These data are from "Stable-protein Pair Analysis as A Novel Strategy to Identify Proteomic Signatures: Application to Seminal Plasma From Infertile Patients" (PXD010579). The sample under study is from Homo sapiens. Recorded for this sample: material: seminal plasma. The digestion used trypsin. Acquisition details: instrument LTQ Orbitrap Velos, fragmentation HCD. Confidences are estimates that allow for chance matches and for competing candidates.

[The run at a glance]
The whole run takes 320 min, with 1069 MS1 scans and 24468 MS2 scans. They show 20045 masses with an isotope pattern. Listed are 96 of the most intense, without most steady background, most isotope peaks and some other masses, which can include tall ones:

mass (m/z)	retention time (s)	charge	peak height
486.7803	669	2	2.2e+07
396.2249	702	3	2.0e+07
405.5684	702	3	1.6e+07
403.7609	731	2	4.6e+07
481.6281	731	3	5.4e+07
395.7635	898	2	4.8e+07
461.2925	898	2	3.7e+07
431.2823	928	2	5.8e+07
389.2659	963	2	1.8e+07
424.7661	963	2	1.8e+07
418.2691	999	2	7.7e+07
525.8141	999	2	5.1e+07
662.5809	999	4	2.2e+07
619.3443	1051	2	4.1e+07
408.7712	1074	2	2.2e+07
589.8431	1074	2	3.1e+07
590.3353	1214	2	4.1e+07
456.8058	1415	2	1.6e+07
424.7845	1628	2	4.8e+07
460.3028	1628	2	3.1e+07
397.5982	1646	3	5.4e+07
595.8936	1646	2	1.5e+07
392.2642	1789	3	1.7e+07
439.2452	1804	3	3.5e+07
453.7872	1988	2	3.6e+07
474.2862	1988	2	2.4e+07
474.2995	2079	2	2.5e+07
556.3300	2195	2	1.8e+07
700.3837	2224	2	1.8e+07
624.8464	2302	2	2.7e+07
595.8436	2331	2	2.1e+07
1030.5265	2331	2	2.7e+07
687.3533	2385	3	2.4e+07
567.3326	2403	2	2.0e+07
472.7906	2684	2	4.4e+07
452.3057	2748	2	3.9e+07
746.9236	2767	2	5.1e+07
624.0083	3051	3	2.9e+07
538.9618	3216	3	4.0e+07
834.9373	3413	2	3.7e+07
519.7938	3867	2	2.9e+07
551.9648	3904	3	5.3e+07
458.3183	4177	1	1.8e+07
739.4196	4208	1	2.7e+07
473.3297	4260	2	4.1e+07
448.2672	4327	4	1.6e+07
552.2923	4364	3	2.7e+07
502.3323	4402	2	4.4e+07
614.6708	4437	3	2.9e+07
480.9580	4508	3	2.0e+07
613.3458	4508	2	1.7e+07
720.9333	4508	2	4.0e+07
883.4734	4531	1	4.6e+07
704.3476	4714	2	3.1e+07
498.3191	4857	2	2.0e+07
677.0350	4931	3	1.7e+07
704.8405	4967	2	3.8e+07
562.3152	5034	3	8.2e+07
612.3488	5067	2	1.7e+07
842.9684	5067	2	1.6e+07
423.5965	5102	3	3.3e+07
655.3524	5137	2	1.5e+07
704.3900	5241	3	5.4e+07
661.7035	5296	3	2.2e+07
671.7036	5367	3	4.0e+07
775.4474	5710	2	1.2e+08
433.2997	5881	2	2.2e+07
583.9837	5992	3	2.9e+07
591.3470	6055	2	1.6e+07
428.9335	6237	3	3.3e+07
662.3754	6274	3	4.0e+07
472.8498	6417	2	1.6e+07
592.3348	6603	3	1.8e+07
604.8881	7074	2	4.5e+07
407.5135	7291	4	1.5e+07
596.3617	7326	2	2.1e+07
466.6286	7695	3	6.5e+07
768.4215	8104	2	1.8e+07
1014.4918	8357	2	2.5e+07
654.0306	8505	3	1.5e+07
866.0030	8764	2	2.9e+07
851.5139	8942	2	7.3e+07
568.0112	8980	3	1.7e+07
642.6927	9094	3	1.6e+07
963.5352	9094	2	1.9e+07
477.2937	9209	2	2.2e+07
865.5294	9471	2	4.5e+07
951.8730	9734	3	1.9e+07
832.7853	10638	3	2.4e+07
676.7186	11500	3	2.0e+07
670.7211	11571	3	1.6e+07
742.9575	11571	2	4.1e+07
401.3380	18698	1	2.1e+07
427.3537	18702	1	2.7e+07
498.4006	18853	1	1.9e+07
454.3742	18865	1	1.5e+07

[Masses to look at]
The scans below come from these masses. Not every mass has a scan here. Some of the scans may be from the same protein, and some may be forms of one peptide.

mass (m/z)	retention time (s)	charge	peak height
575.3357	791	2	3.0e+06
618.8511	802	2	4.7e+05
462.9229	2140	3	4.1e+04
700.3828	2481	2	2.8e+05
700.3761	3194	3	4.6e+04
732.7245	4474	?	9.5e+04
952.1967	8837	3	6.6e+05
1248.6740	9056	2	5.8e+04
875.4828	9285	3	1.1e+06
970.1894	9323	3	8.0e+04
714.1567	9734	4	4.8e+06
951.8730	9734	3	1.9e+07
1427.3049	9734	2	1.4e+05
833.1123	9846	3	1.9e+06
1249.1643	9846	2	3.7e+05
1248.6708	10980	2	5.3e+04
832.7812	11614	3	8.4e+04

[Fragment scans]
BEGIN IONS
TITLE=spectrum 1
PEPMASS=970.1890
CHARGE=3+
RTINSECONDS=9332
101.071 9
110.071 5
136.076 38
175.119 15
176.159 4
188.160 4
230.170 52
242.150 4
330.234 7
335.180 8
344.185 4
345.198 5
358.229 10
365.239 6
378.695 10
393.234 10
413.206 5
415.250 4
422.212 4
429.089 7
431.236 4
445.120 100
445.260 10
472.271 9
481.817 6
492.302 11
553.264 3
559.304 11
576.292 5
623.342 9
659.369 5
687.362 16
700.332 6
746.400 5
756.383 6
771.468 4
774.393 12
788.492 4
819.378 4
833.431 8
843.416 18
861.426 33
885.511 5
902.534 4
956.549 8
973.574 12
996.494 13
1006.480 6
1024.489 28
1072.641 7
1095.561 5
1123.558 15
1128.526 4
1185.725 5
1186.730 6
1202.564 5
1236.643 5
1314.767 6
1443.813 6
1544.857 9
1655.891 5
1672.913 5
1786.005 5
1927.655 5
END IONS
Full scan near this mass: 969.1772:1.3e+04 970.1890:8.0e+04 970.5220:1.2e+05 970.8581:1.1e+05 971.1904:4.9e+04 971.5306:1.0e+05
Fragment assignments:
ion	m/z
y1+ +R	175.119
y3+ +QQ	431.236
y4+ +K(+229.16)	788.492
y5+ +N	902.534
y6+ +A	973.574
y7+ +V	1072.641
y8+ +L	1185.725
y9+ +E	1314.767
y10+ +E	1443.813
y11+ +T	1544.857
y12+ +Q	1672.913
y13+ +L	1786.005
b1+ +(+229.16)-Q	358.229
b2+ +G	415.250
b3+ +G	472.271
b4+ +S	559.304
b5+ +Q	687.362
b6+ +S	774.393
b7+ +S	861.426
b8+ +Y	1024.489
b9+ +V	1123.558
b10+ +L	1236.643
y4-NH3+	771.468
y5-NH3+	885.511
y6-NH3+	956.549
y12-NH3+	1655.891
b6-H2O+	756.383
b7-H2O+	843.416
b8-H2O+	1006.480
a1+	330.234
a5+	659.369
a6+	746.400
a7+	833.431
a8+	996.494
a9+	1095.561
LQ internal	242.150
Imm-Q	101.071
Imm-Y	136.076
intact tag	230.170
y8+ 13C	1186.730
Match: (+229.16)-QGGSQSSYVLQTEELVANK(+229.16)QQR (secure, 99%)
Source protein: Semenogelin-1 (SEMG1, P04279)

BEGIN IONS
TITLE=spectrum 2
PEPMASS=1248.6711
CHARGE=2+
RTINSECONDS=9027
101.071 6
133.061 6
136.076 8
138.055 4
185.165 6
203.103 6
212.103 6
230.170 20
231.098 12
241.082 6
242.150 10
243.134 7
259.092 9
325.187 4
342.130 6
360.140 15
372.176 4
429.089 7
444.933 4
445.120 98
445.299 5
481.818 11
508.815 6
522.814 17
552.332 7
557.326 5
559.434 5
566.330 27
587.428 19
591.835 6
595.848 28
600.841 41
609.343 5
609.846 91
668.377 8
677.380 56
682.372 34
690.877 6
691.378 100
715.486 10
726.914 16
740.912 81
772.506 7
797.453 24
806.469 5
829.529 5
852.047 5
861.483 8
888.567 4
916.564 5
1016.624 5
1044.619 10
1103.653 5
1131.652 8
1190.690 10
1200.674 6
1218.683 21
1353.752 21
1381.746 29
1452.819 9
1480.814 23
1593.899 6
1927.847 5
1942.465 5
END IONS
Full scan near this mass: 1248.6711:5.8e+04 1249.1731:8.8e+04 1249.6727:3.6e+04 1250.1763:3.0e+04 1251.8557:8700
Fragment assignments:
ion	m/z
y1+ +N	133.061
b1+ +(+229.16)-K(+229.16)	587.428
b2+ +Q	715.486
b3+ +G	772.506
b4+ +G	829.529
b5+ +S	916.564
b6+ +Q	1044.619
b7+ +S	1131.652
b8+ +S	1218.683
b9+ +Y	1381.746
b9++	691.378
b10+ +V	1480.814
b10++	740.912
b11+ +L	1593.899
b11++	797.453
b12++ +Q	861.483
b8-H2O+	1200.674
b9-H2O++	682.372
a1+	559.434
a5+	888.567
a6+	1016.624
a7+	1103.653
a8+	1190.690
a9+	1353.752
a10+	1452.819
TEE-H2O internal	342.130
TEE internal	360.140
EEL internal	372.176
Imm-Q	101.071
Imm-Y	136.076
intact tag	230.170
Match: (+229.16)-K(+229.16)QGGSQSSYVLQTEELVAN (secure, 99%)
Source protein: Semenogelin-1 (SEMG1, P04279)

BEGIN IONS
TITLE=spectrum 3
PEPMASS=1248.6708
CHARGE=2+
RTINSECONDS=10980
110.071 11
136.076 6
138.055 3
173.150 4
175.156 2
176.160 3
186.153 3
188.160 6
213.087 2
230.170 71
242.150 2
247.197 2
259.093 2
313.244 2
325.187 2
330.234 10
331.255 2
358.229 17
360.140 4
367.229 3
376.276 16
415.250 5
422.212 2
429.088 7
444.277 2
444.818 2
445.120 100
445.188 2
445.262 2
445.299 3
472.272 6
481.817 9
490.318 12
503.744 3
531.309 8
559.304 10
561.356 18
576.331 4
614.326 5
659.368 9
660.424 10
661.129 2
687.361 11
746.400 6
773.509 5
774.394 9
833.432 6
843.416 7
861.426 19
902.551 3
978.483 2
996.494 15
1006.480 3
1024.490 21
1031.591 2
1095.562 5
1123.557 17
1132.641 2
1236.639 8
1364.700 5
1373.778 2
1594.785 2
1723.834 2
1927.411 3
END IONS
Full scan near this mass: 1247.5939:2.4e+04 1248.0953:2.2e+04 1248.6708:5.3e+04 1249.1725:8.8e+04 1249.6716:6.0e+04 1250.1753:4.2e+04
Compared with scan 1, the neutral mass is about 412.22 Da lighter. Shared peaks include that scan's b3+, b4+, b5+, b6+, b7+, b8+, b9+ and b10+. Shifted by that mass: scan 1's y4+ to 376.276 (y1+ here), y5+ to 490.318 (y2+ here), y6+ to 561.356 (y3+ here), y7+ to 660.424 (y4+ here), y8+ to 773.509 (y5+ here).
Fragment assignments:
ion	m/z
y1+ +K(+229.16)	376.276
y2+ +N	490.318
y3+ +A	561.356
y4+ +V	660.424
y5+ +L	773.509
y6+ +E	902.551
y7+ +E	1031.591
y8+ +T	1132.641
y10+ +LQ	1373.778
b1+ +(+229.16)-Q	358.229
b2+ +G	415.250
b3+ +G	472.272
b4+ +S	559.304
b5+ +Q	687.361
b6+ +S	774.394
b7+ +S	861.426
b8+ +Y	1024.490
b9+ +V	1123.557
b10+ +L	1236.639
b11+ +Q	1364.700
b13+ +TE	1594.785
b14+ +E	1723.834
b7-H2O+	843.416
b8-H2O+	1006.480
a1+	330.234
a3+	444.277
a4+	531.309
a5+	659.368
a6+	746.400
a7+	833.432
a8+	996.494
a9+	1095.562
LQ internal	242.150
EE internal	259.093
TEE internal	360.140
Imm-Y	136.076
intact tag	230.170
Match: (+229.16)-QGGSQSSYVLQTEELVANK(+229.16) (secure, 99%)
Source protein: Semenogelin-1 (SEMG1, P04279)

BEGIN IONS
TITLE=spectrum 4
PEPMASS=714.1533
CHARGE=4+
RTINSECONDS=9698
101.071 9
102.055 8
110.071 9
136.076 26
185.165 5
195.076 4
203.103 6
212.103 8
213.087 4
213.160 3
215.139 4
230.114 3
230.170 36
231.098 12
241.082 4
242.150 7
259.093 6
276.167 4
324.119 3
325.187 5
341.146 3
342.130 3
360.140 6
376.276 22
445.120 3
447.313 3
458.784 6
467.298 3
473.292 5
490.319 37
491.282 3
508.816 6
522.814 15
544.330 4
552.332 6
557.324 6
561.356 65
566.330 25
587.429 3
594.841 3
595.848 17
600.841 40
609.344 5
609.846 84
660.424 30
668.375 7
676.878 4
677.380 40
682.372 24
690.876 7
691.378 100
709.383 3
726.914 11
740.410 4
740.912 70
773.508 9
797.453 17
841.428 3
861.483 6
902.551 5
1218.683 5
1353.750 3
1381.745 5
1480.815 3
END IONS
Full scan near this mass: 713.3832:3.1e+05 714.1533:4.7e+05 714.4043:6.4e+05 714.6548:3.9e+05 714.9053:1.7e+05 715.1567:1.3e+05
Relative to scan 2, this peptide measures about 357.26 Da heavier. The peaks in common include scan 2's b1+, b8+, b9+, b9++, b10+, b10++, b11++ and b12++. Moved by the same mass: scan 2's y1+ to 490.319 (y2+ here).
Fragment assignments:
ion	m/z
y1+ +K(+229.16)	376.276
y2+ +N	490.319
y3+ +A	561.356
y4+ +V	660.424
y5+ +L	773.508
y6+ +E	902.551
b1+ +(+229.16)-K(+229.16)	587.429
b5++	458.784
b6++ +Q	522.814
b7++ +S	566.330
b8+ +S	1218.683
b8++	609.846
b9+ +Y	1381.745
b9++	691.378
b10+ +V	1480.815
b10++	740.912
b11++ +L	797.453
b12++ +Q	861.483
y2-NH3+	473.292
y3-NH3+	544.330
b7-H2O++	557.324
b8-H2O++	600.841
b9-H2O++	682.372
a9+	1353.750
VL-CO internal	185.165
TE-CO internal	203.103
QT-H2O internal	212.103
TE-H2O internal	213.087
VL internal	213.160
QT internal	230.114
TE internal	231.098
EE-H2O internal	241.082
LQ internal	242.150
EE internal	259.093
TEE-H2O internal	342.130
TEE internal	360.140
Imm-Q	101.071
Imm-E	102.055
Imm-Y	136.076
intact tag	230.170
Match: (+229.16)-K(+229.16)QGGSQSSYVLQTEELVANK(+229.16) (secure, 99%)
Source protein: Semenogelin-1 (SEMG1, P04279)

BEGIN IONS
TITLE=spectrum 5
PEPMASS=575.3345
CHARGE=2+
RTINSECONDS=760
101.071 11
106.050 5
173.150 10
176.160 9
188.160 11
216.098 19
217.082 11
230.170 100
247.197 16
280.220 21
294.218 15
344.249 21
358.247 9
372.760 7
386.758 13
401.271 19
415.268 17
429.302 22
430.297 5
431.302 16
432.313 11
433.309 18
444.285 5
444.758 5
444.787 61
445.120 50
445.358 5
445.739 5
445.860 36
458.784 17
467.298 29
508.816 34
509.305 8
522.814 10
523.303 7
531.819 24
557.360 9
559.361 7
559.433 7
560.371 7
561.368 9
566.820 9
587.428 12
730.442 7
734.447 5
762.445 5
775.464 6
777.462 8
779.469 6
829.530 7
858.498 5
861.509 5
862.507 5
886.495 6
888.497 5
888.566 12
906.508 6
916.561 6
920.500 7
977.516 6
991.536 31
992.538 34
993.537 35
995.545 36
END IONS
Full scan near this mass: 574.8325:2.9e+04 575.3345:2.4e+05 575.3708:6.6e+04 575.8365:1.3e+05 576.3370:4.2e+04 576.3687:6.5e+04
Fragment assignments:
ion	m/z
y1+ +S	106.050
b1+ +(+229.16)-K(+229.16)	587.428
b4+ +QGG	829.530
b4++	415.268
b5+ +S	916.561
b5++	458.784
b6++ +Q	522.814
y2-H2O+	216.098
y2-NH3+	217.082
a1+	559.433
a5+	888.566
precursor-NH3++	566.820
Imm-Q	101.071
intact tag	230.170
Match: (+229.16)-K(+229.16)QGGSQS (uncertain, 45%); or anything else (uncertain, 55%)
Source protein: Semenogelin-1 (SEMG1, P04279), if the peptide is right

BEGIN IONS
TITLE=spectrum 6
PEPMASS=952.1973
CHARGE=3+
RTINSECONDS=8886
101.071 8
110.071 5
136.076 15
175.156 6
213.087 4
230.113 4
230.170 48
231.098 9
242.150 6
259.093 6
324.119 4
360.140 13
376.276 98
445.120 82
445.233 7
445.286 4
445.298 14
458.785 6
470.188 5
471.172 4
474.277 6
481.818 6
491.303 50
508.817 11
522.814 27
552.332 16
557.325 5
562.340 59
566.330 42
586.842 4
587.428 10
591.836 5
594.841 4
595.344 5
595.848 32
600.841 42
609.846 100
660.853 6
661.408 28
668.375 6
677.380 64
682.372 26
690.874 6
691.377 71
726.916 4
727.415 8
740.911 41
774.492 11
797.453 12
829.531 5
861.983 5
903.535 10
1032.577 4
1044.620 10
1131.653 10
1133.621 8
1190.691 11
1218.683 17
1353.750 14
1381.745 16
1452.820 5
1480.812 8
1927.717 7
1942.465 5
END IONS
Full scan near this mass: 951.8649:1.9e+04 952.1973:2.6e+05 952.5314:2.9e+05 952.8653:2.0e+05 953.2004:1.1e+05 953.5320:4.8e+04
Compared with scan 4, this peptide measures about 0.99 Da heavier. Recurring here: that scan's b8+, b8++, b9+, b9++, b10+, b10++, b11++ and y1+. Moved by the same mass: scan 4's y2+ to 491.303, y3+ to 562.340, y4+ to 661.408, y5+ to 774.492, y6+ to 903.535.
Fragment assignments:
ion	m/z
y1+ +K(+229.16)	376.276
y2+ +N(+0.98)	491.303
y3+ +A	562.340
y4+ +V	661.408
y5+ +L	774.492
y6+ +E	903.535
y7+ +E	1032.577
y8+ +T	1133.621
b1+ +(+229.16)-K(+229.16)	587.428
b4+ +QGG	829.531
b5++ +S	458.785
b6+ +Q	1044.620
b6++	522.814
b7+ +S	1131.653
b7++	566.330
b8+ +S	1218.683
b8++	609.846
b9+ +Y	1381.745
b9++	691.377
b10+ +V	1480.812
b10++	740.911
b11++ +L	797.453
y2-NH3+	474.277
b7-H2O++	557.325
b8-H2O++	600.841
b9-H2O++	682.372
a8+	1190.691
a9+	1353.750
a10+	1452.820
TE-H2O internal	213.087
QT internal	230.113
TE internal	231.098
LQ internal	242.150
EE internal	259.093
TEE internal	360.140
Imm-Q	101.071
Imm-Y	136.076
intact tag	230.170
Match: (+229.16)-K(+229.16)QGGSQSSYVLQTEELVAN(+0.98)K(+229.16) (secure, 99%)
Source protein: Semenogelin-1 (SEMG1, P04279)

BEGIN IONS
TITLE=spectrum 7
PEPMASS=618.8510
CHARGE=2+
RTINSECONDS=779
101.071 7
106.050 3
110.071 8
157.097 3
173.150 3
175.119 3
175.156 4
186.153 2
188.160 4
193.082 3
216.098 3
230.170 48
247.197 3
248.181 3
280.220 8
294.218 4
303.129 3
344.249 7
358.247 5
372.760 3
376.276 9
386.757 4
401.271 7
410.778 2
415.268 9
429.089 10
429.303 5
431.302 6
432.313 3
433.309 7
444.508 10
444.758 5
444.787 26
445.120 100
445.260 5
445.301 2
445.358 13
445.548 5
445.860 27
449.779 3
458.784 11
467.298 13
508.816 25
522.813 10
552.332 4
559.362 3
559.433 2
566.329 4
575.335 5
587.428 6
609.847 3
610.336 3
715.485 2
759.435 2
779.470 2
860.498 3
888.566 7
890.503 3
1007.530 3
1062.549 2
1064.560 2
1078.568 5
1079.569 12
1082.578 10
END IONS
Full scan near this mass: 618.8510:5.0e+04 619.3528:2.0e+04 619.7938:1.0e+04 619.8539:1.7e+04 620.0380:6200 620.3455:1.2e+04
Against scan 4, this peptide measures about 1616.90 Da lighter. The peaks in common include scan 4's b1+, b5++, b6++ and b7++.
Fragment assignments:
ion	m/z
y1+ +S	106.050
y2+ +S	193.082
b1+ +(+229.16)-K(+229.16)	587.428
b2+ +Q	715.485
b4++ +GG	415.268
b5++ +S	458.784
b6++ +Q	522.813
b7++ +S	566.329
y3-H2O+	303.129
b5-H2O++	449.779
a1+	559.433
precursor-H2O++	609.847
precursor-NH3++	610.336
Imm-Q	101.071
intact tag	230.170
Match: (+229.16)-K(+229.16)QGGSQSS (favoured, 80%); or anything else (outside chance, 20%)
Source protein: Semenogelin-1 (SEMG1, P04279), if the peptide is right

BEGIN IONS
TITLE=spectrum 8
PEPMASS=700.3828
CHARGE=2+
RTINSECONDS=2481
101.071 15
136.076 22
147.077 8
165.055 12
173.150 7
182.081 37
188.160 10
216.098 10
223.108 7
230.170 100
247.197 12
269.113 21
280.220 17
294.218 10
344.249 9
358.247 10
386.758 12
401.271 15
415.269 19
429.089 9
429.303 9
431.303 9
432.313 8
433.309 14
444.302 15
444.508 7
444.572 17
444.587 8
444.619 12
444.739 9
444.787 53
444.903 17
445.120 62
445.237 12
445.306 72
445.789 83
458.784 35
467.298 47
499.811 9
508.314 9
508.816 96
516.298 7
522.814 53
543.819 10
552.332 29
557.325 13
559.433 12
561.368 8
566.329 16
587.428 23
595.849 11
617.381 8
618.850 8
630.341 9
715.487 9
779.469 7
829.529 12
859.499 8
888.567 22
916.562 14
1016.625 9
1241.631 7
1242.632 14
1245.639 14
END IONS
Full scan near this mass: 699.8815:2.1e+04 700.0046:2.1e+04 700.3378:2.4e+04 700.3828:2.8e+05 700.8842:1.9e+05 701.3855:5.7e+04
Relative to scan 2, the neutral mass is about 1096.58 Da lighter. Recurring here: scan 2's b1+, b2+, b4+ and b5+.
Fragment assignments:
ion	m/z
y1+ +Y	182.081
y2+ +S	269.113
b1+ +(+229.16)-K(+229.16)	587.428
b2+ +Q	715.487
b4+ +GG	829.529
b4++	415.269
b5+ +S	916.562
b5++	458.784
b6++ +Q	522.814
b7++ +S	566.329
b7-H2O++	557.325
a1+	559.433
a5+	888.567
Imm-Q	101.071
Imm-Y	136.076
intact tag	230.170
Match: (+229.16)-K(+229.16)QGGSQSSY (secure, 99%)
Source protein: Semenogelin-1 (SEMG1, P04279)

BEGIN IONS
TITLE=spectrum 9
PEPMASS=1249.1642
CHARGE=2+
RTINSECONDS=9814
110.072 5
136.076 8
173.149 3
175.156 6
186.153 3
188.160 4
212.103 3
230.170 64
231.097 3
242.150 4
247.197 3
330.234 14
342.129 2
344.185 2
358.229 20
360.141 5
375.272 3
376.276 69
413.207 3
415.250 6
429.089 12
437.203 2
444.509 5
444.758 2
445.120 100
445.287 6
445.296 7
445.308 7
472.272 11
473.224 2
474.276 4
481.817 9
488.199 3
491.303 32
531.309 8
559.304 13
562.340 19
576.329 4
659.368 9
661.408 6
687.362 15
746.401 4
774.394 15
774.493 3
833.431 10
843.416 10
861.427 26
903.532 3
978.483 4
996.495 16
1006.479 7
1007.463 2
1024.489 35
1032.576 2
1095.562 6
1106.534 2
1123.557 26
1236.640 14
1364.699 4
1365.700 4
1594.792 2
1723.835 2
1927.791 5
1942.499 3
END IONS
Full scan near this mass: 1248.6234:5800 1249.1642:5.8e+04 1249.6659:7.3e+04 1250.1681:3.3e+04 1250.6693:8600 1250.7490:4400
Against scan 3, the neutral mass is about 0.99 Da heavier. Shared peaks include that scan's b7+, b8+, b9+, b10+, b11+, b13+, b14+ and y1+. Shifted by that mass: scan 3's y2+ to 491.303, y3+ to 562.340, y4+ to 661.408, y5+ to 774.493, y6+ to 903.532.
Fragment assignments:
ion	m/z
y1+ +K(+229.16)	376.276
y2+ +N(+0.98)	491.303
y3+ +A	562.340
y4+ +V	661.408
y5+ +L	774.493
y6+ +E	903.532
y7+ +E	1032.576
b1+ +(+229.16)-Q	358.229
b2+ +G	415.250
b3+ +G	472.272
b4+ +S	559.304
b5+ +Q	687.362
b6+ +S	774.394
b7+ +S	861.427
b8+ +Y	1024.489
b9+ +V	1123.557
b10+ +L	1236.640
b11+ +Q	1364.699
b13+ +TE	1594.792
b14+ +E	1723.835
y2-NH3+	474.276
b7-H2O+	843.416
b8-H2O+	1006.479
b8-NH3+	1007.463
b9-NH3+	1106.534
a1+	330.234
a4+	531.309
a5+	659.368
a6+	746.401
a7+	833.431
a8+	996.495
a9+	1095.562
TE internal	231.097
LQ internal	242.150
TEE-H2O internal	342.129
TEE internal	360.141
SSYV internal	437.203
TEEL internal	473.224
QTEE internal	488.199
Imm-Y	136.076
intact tag	230.170
b11+ 13C	1365.700
Match: (+229.16)-QGGSQSSYVLQTEELVAN(+0.98)K(+229.16) (secure, 99%)
Source protein: Semenogelin-1 (SEMG1, P04279)

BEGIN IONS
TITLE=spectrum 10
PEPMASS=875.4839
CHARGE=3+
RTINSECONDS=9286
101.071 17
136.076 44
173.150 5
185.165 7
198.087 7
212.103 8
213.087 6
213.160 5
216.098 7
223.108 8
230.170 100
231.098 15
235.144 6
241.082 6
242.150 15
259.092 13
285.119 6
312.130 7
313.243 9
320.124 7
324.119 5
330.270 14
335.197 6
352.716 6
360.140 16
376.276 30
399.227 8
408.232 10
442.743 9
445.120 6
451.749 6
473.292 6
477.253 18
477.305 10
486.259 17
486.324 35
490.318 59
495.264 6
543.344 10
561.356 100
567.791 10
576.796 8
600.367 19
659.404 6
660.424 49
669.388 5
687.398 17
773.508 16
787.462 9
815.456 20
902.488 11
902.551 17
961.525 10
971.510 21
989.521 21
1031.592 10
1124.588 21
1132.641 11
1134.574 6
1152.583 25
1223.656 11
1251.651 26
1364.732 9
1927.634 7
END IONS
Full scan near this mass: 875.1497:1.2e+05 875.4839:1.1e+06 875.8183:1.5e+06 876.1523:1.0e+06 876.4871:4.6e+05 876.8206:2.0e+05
Relative to scan 4, the neutral mass is about 229.15 Da lighter. Shared peaks include that scan's y1+, y2+, y3+, y4+, y5+ and y6+. Shifted by that mass, divided by the ion's charge: that scan's b6++ to 408.232, b7++ to 451.749, b8+ to 989.521, b8++ to 495.264, b9+ to 1152.583.
Fragment assignments:
ion	m/z
y1+ +K(+229.16)	376.276
y2+ +N	490.318
y3+ +A	561.356
y4+ +V	660.424
y5+ +L	773.508
y6+ +E	902.551
y7+ +E	1031.592
y8+ +T	1132.641
b2+ +K(+229.16)Q	486.324
b3+ +G	543.344
b4+ +G	600.367
b5+ +S	687.398
b6+ +Q	815.456
b6++	408.232
b7+ +S	902.488
b7++	451.749
b8+ +S	989.521
b8++	495.264
b9+ +Y	1152.583
b9++	576.796
b10+ +V	1251.651
b11+ +L	1364.732
y2-NH3+	473.292
b5-H2O+	669.388
b5-H2O++	335.197
b6-H2O++	399.227
b7-H2O++	442.743
b8-H2O+	971.510
b8-H2O++	486.259
b9-H2O+	1134.574
b9-H2O++	567.791
a1+	330.270
a5+	659.404
a6+	787.462
a8+	961.525
a9+	1124.588
a10+	1223.656
VL-CO internal	185.165
SQ-H2O internal	198.087
TE-H2O internal	213.087
VL internal	213.160
SQ internal	216.098
TE internal	231.098
EE-H2O internal	241.082
LQ internal	242.150
EE internal	259.092
TEE internal	360.140
Imm-Q	101.071
Imm-Y	136.076
intact tag	230.170
Match: K(+229.16)QGGSQSSYVLQTEELVANK(+229.16) (secure, 99%)
Source protein: Semenogelin-1 (SEMG1, P04279)

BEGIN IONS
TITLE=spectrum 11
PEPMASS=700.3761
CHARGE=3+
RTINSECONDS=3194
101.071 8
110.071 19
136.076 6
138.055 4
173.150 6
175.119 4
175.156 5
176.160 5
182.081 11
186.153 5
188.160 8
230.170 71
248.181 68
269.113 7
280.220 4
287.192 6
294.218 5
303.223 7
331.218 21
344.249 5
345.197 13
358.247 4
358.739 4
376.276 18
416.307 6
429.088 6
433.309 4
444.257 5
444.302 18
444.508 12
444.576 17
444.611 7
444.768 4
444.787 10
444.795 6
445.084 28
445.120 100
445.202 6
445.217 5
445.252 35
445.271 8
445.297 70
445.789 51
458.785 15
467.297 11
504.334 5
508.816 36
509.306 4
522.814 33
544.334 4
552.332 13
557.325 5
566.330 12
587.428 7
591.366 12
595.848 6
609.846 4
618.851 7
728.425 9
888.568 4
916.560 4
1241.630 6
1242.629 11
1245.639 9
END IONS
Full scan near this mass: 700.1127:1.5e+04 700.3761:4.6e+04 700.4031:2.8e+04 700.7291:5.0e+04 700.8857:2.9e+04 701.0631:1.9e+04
Fragment assignments:
ion	m/z
b1+ +(+229.16)-K(+229.16)	587.428
b1++	294.218
b2++ +Q	358.247
b5+ +GGS	916.560
b5++	458.785
b6++ +Q	522.814
b7++ +S	566.330
b8++ +S	609.846
b7-H2O++	557.325
a5+	888.568
Imm-Q	101.071
Imm-Y	136.076
intact tag	230.170
Match: (+229.16)-K(+229.16)QGGSQSSYVLQTEE (outside chance, 25%); or anything else (favoured, 75%)
Source protein: Semenogelin-1 (SEMG1, P04279), if the peptide is right

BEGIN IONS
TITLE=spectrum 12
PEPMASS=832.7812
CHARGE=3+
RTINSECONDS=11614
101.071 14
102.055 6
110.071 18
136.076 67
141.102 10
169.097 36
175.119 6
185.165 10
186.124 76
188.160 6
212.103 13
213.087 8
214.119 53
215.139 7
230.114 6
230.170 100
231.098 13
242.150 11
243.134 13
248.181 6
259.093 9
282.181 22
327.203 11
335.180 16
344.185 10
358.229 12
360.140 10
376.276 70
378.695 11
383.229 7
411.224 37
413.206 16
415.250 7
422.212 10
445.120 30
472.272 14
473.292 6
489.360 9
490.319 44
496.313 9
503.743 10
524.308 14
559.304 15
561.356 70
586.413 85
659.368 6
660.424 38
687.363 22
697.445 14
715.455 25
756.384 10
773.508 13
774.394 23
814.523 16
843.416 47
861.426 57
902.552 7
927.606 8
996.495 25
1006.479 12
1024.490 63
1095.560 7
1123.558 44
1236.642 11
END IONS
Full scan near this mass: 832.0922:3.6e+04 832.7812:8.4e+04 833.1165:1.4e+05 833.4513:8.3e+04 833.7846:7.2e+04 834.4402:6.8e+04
The same neutral mass as scan 3, in a different charge state, but 11 min later. The peaks in common include scan 3's b9+, b10+, y1+, y2+, y3+, y4+, y5+ and y6+.
Fragment assignments:
ion	m/z
y1+ +K(+229.16)	376.276
y2+ +N	490.319
y3+ +A	561.356
y4+ +V	660.424
y5+ +L	773.508
y6+ +E	902.552
b1+ +(+229.16)-Q	358.229
b2+ +G	415.250
b3+ +G	472.272
b4+ +S	559.304
b5+ +Q	687.363
b6+ +S	774.394
b7+ +S	861.426
b8+ +Y	1024.490
b9+ +V	1123.558
b10+ +L	1236.642
y2-NH3+	473.292
b6-H2O+	756.384
b7-H2O+	843.416
b8-H2O+	1006.479
a5+	659.368
a8+	996.495
a9+	1095.560
QT-H2O internal	212.103
TE-H2O internal	213.087
EL-CO internal	215.139
QT internal	230.114
TE internal	231.098
LQ internal	242.150
EL internal	243.134
EE internal	259.093
TEE internal	360.140
Imm-Q	101.071
Imm-E	102.055
Imm-Y	136.076
intact tag	230.170
Match: (+229.16)-QGGSQSSYVLQTEELVANK(+229.16) (secure, 99%)
Source protein: Semenogelin-1 (SEMG1, P04279)

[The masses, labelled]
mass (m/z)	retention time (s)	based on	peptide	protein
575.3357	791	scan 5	(+229.16)-K(+229.16)QGGSQS (only a guess)	SEMG1, if the peptide is right
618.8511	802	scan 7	(+229.16)-K(+229.16)QGGSQSS (uncertain)	SEMG1, if the peptide is right
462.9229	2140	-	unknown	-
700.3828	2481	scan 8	(+229.16)-K(+229.16)QGGSQSSY	SEMG1
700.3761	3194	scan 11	(+229.16)-K(+229.16)QGGSQSSYVLQTEE (only a guess)	SEMG1, if the peptide is right
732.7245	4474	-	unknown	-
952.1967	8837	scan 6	(+229.16)-K(+229.16)QGGSQSSYVLQTEELVAN(+0.98)K(+229.16)	SEMG1
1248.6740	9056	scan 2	(+229.16)-K(+229.16)QGGSQSSYVLQTEELVAN	SEMG1
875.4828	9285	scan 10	K(+229.16)QGGSQSSYVLQTEELVANK(+229.16)	SEMG1
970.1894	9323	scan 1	(+229.16)-QGGSQSSYVLQTEELVANK(+229.16)QQR	SEMG1
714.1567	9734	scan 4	(+229.16)-K(+229.16)QGGSQSSYVLQTEELVANK(+229.16)	SEMG1
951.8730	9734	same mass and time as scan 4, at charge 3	(+229.16)-K(+229.16)QGGSQSSYVLQTEELVANK(+229.16)	SEMG1
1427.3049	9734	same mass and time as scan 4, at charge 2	(+229.16)-K(+229.16)QGGSQSSYVLQTEELVANK(+229.16)	SEMG1
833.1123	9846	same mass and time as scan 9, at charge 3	(+229.16)-QGGSQSSYVLQTEELVAN(+0.98)K(+229.16)	SEMG1
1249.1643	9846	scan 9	(+229.16)-QGGSQSSYVLQTEELVAN(+0.98)K(+229.16)	SEMG1
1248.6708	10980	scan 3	(+229.16)-QGGSQSSYVLQTEELVANK(+229.16)	SEMG1
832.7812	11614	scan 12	(+229.16)-QGGSQSSYVLQTEELVANK(+229.16)	SEMG1

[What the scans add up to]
- Scans 1, 2, 3, 4, 6, 8, 9, 10 and 12: 5 peptides of Semenogelin-1 (SEMG1, P04279). These scans cover residues 186-208 of its 462 residues. Scans 5, 7 and 11 may belong here too.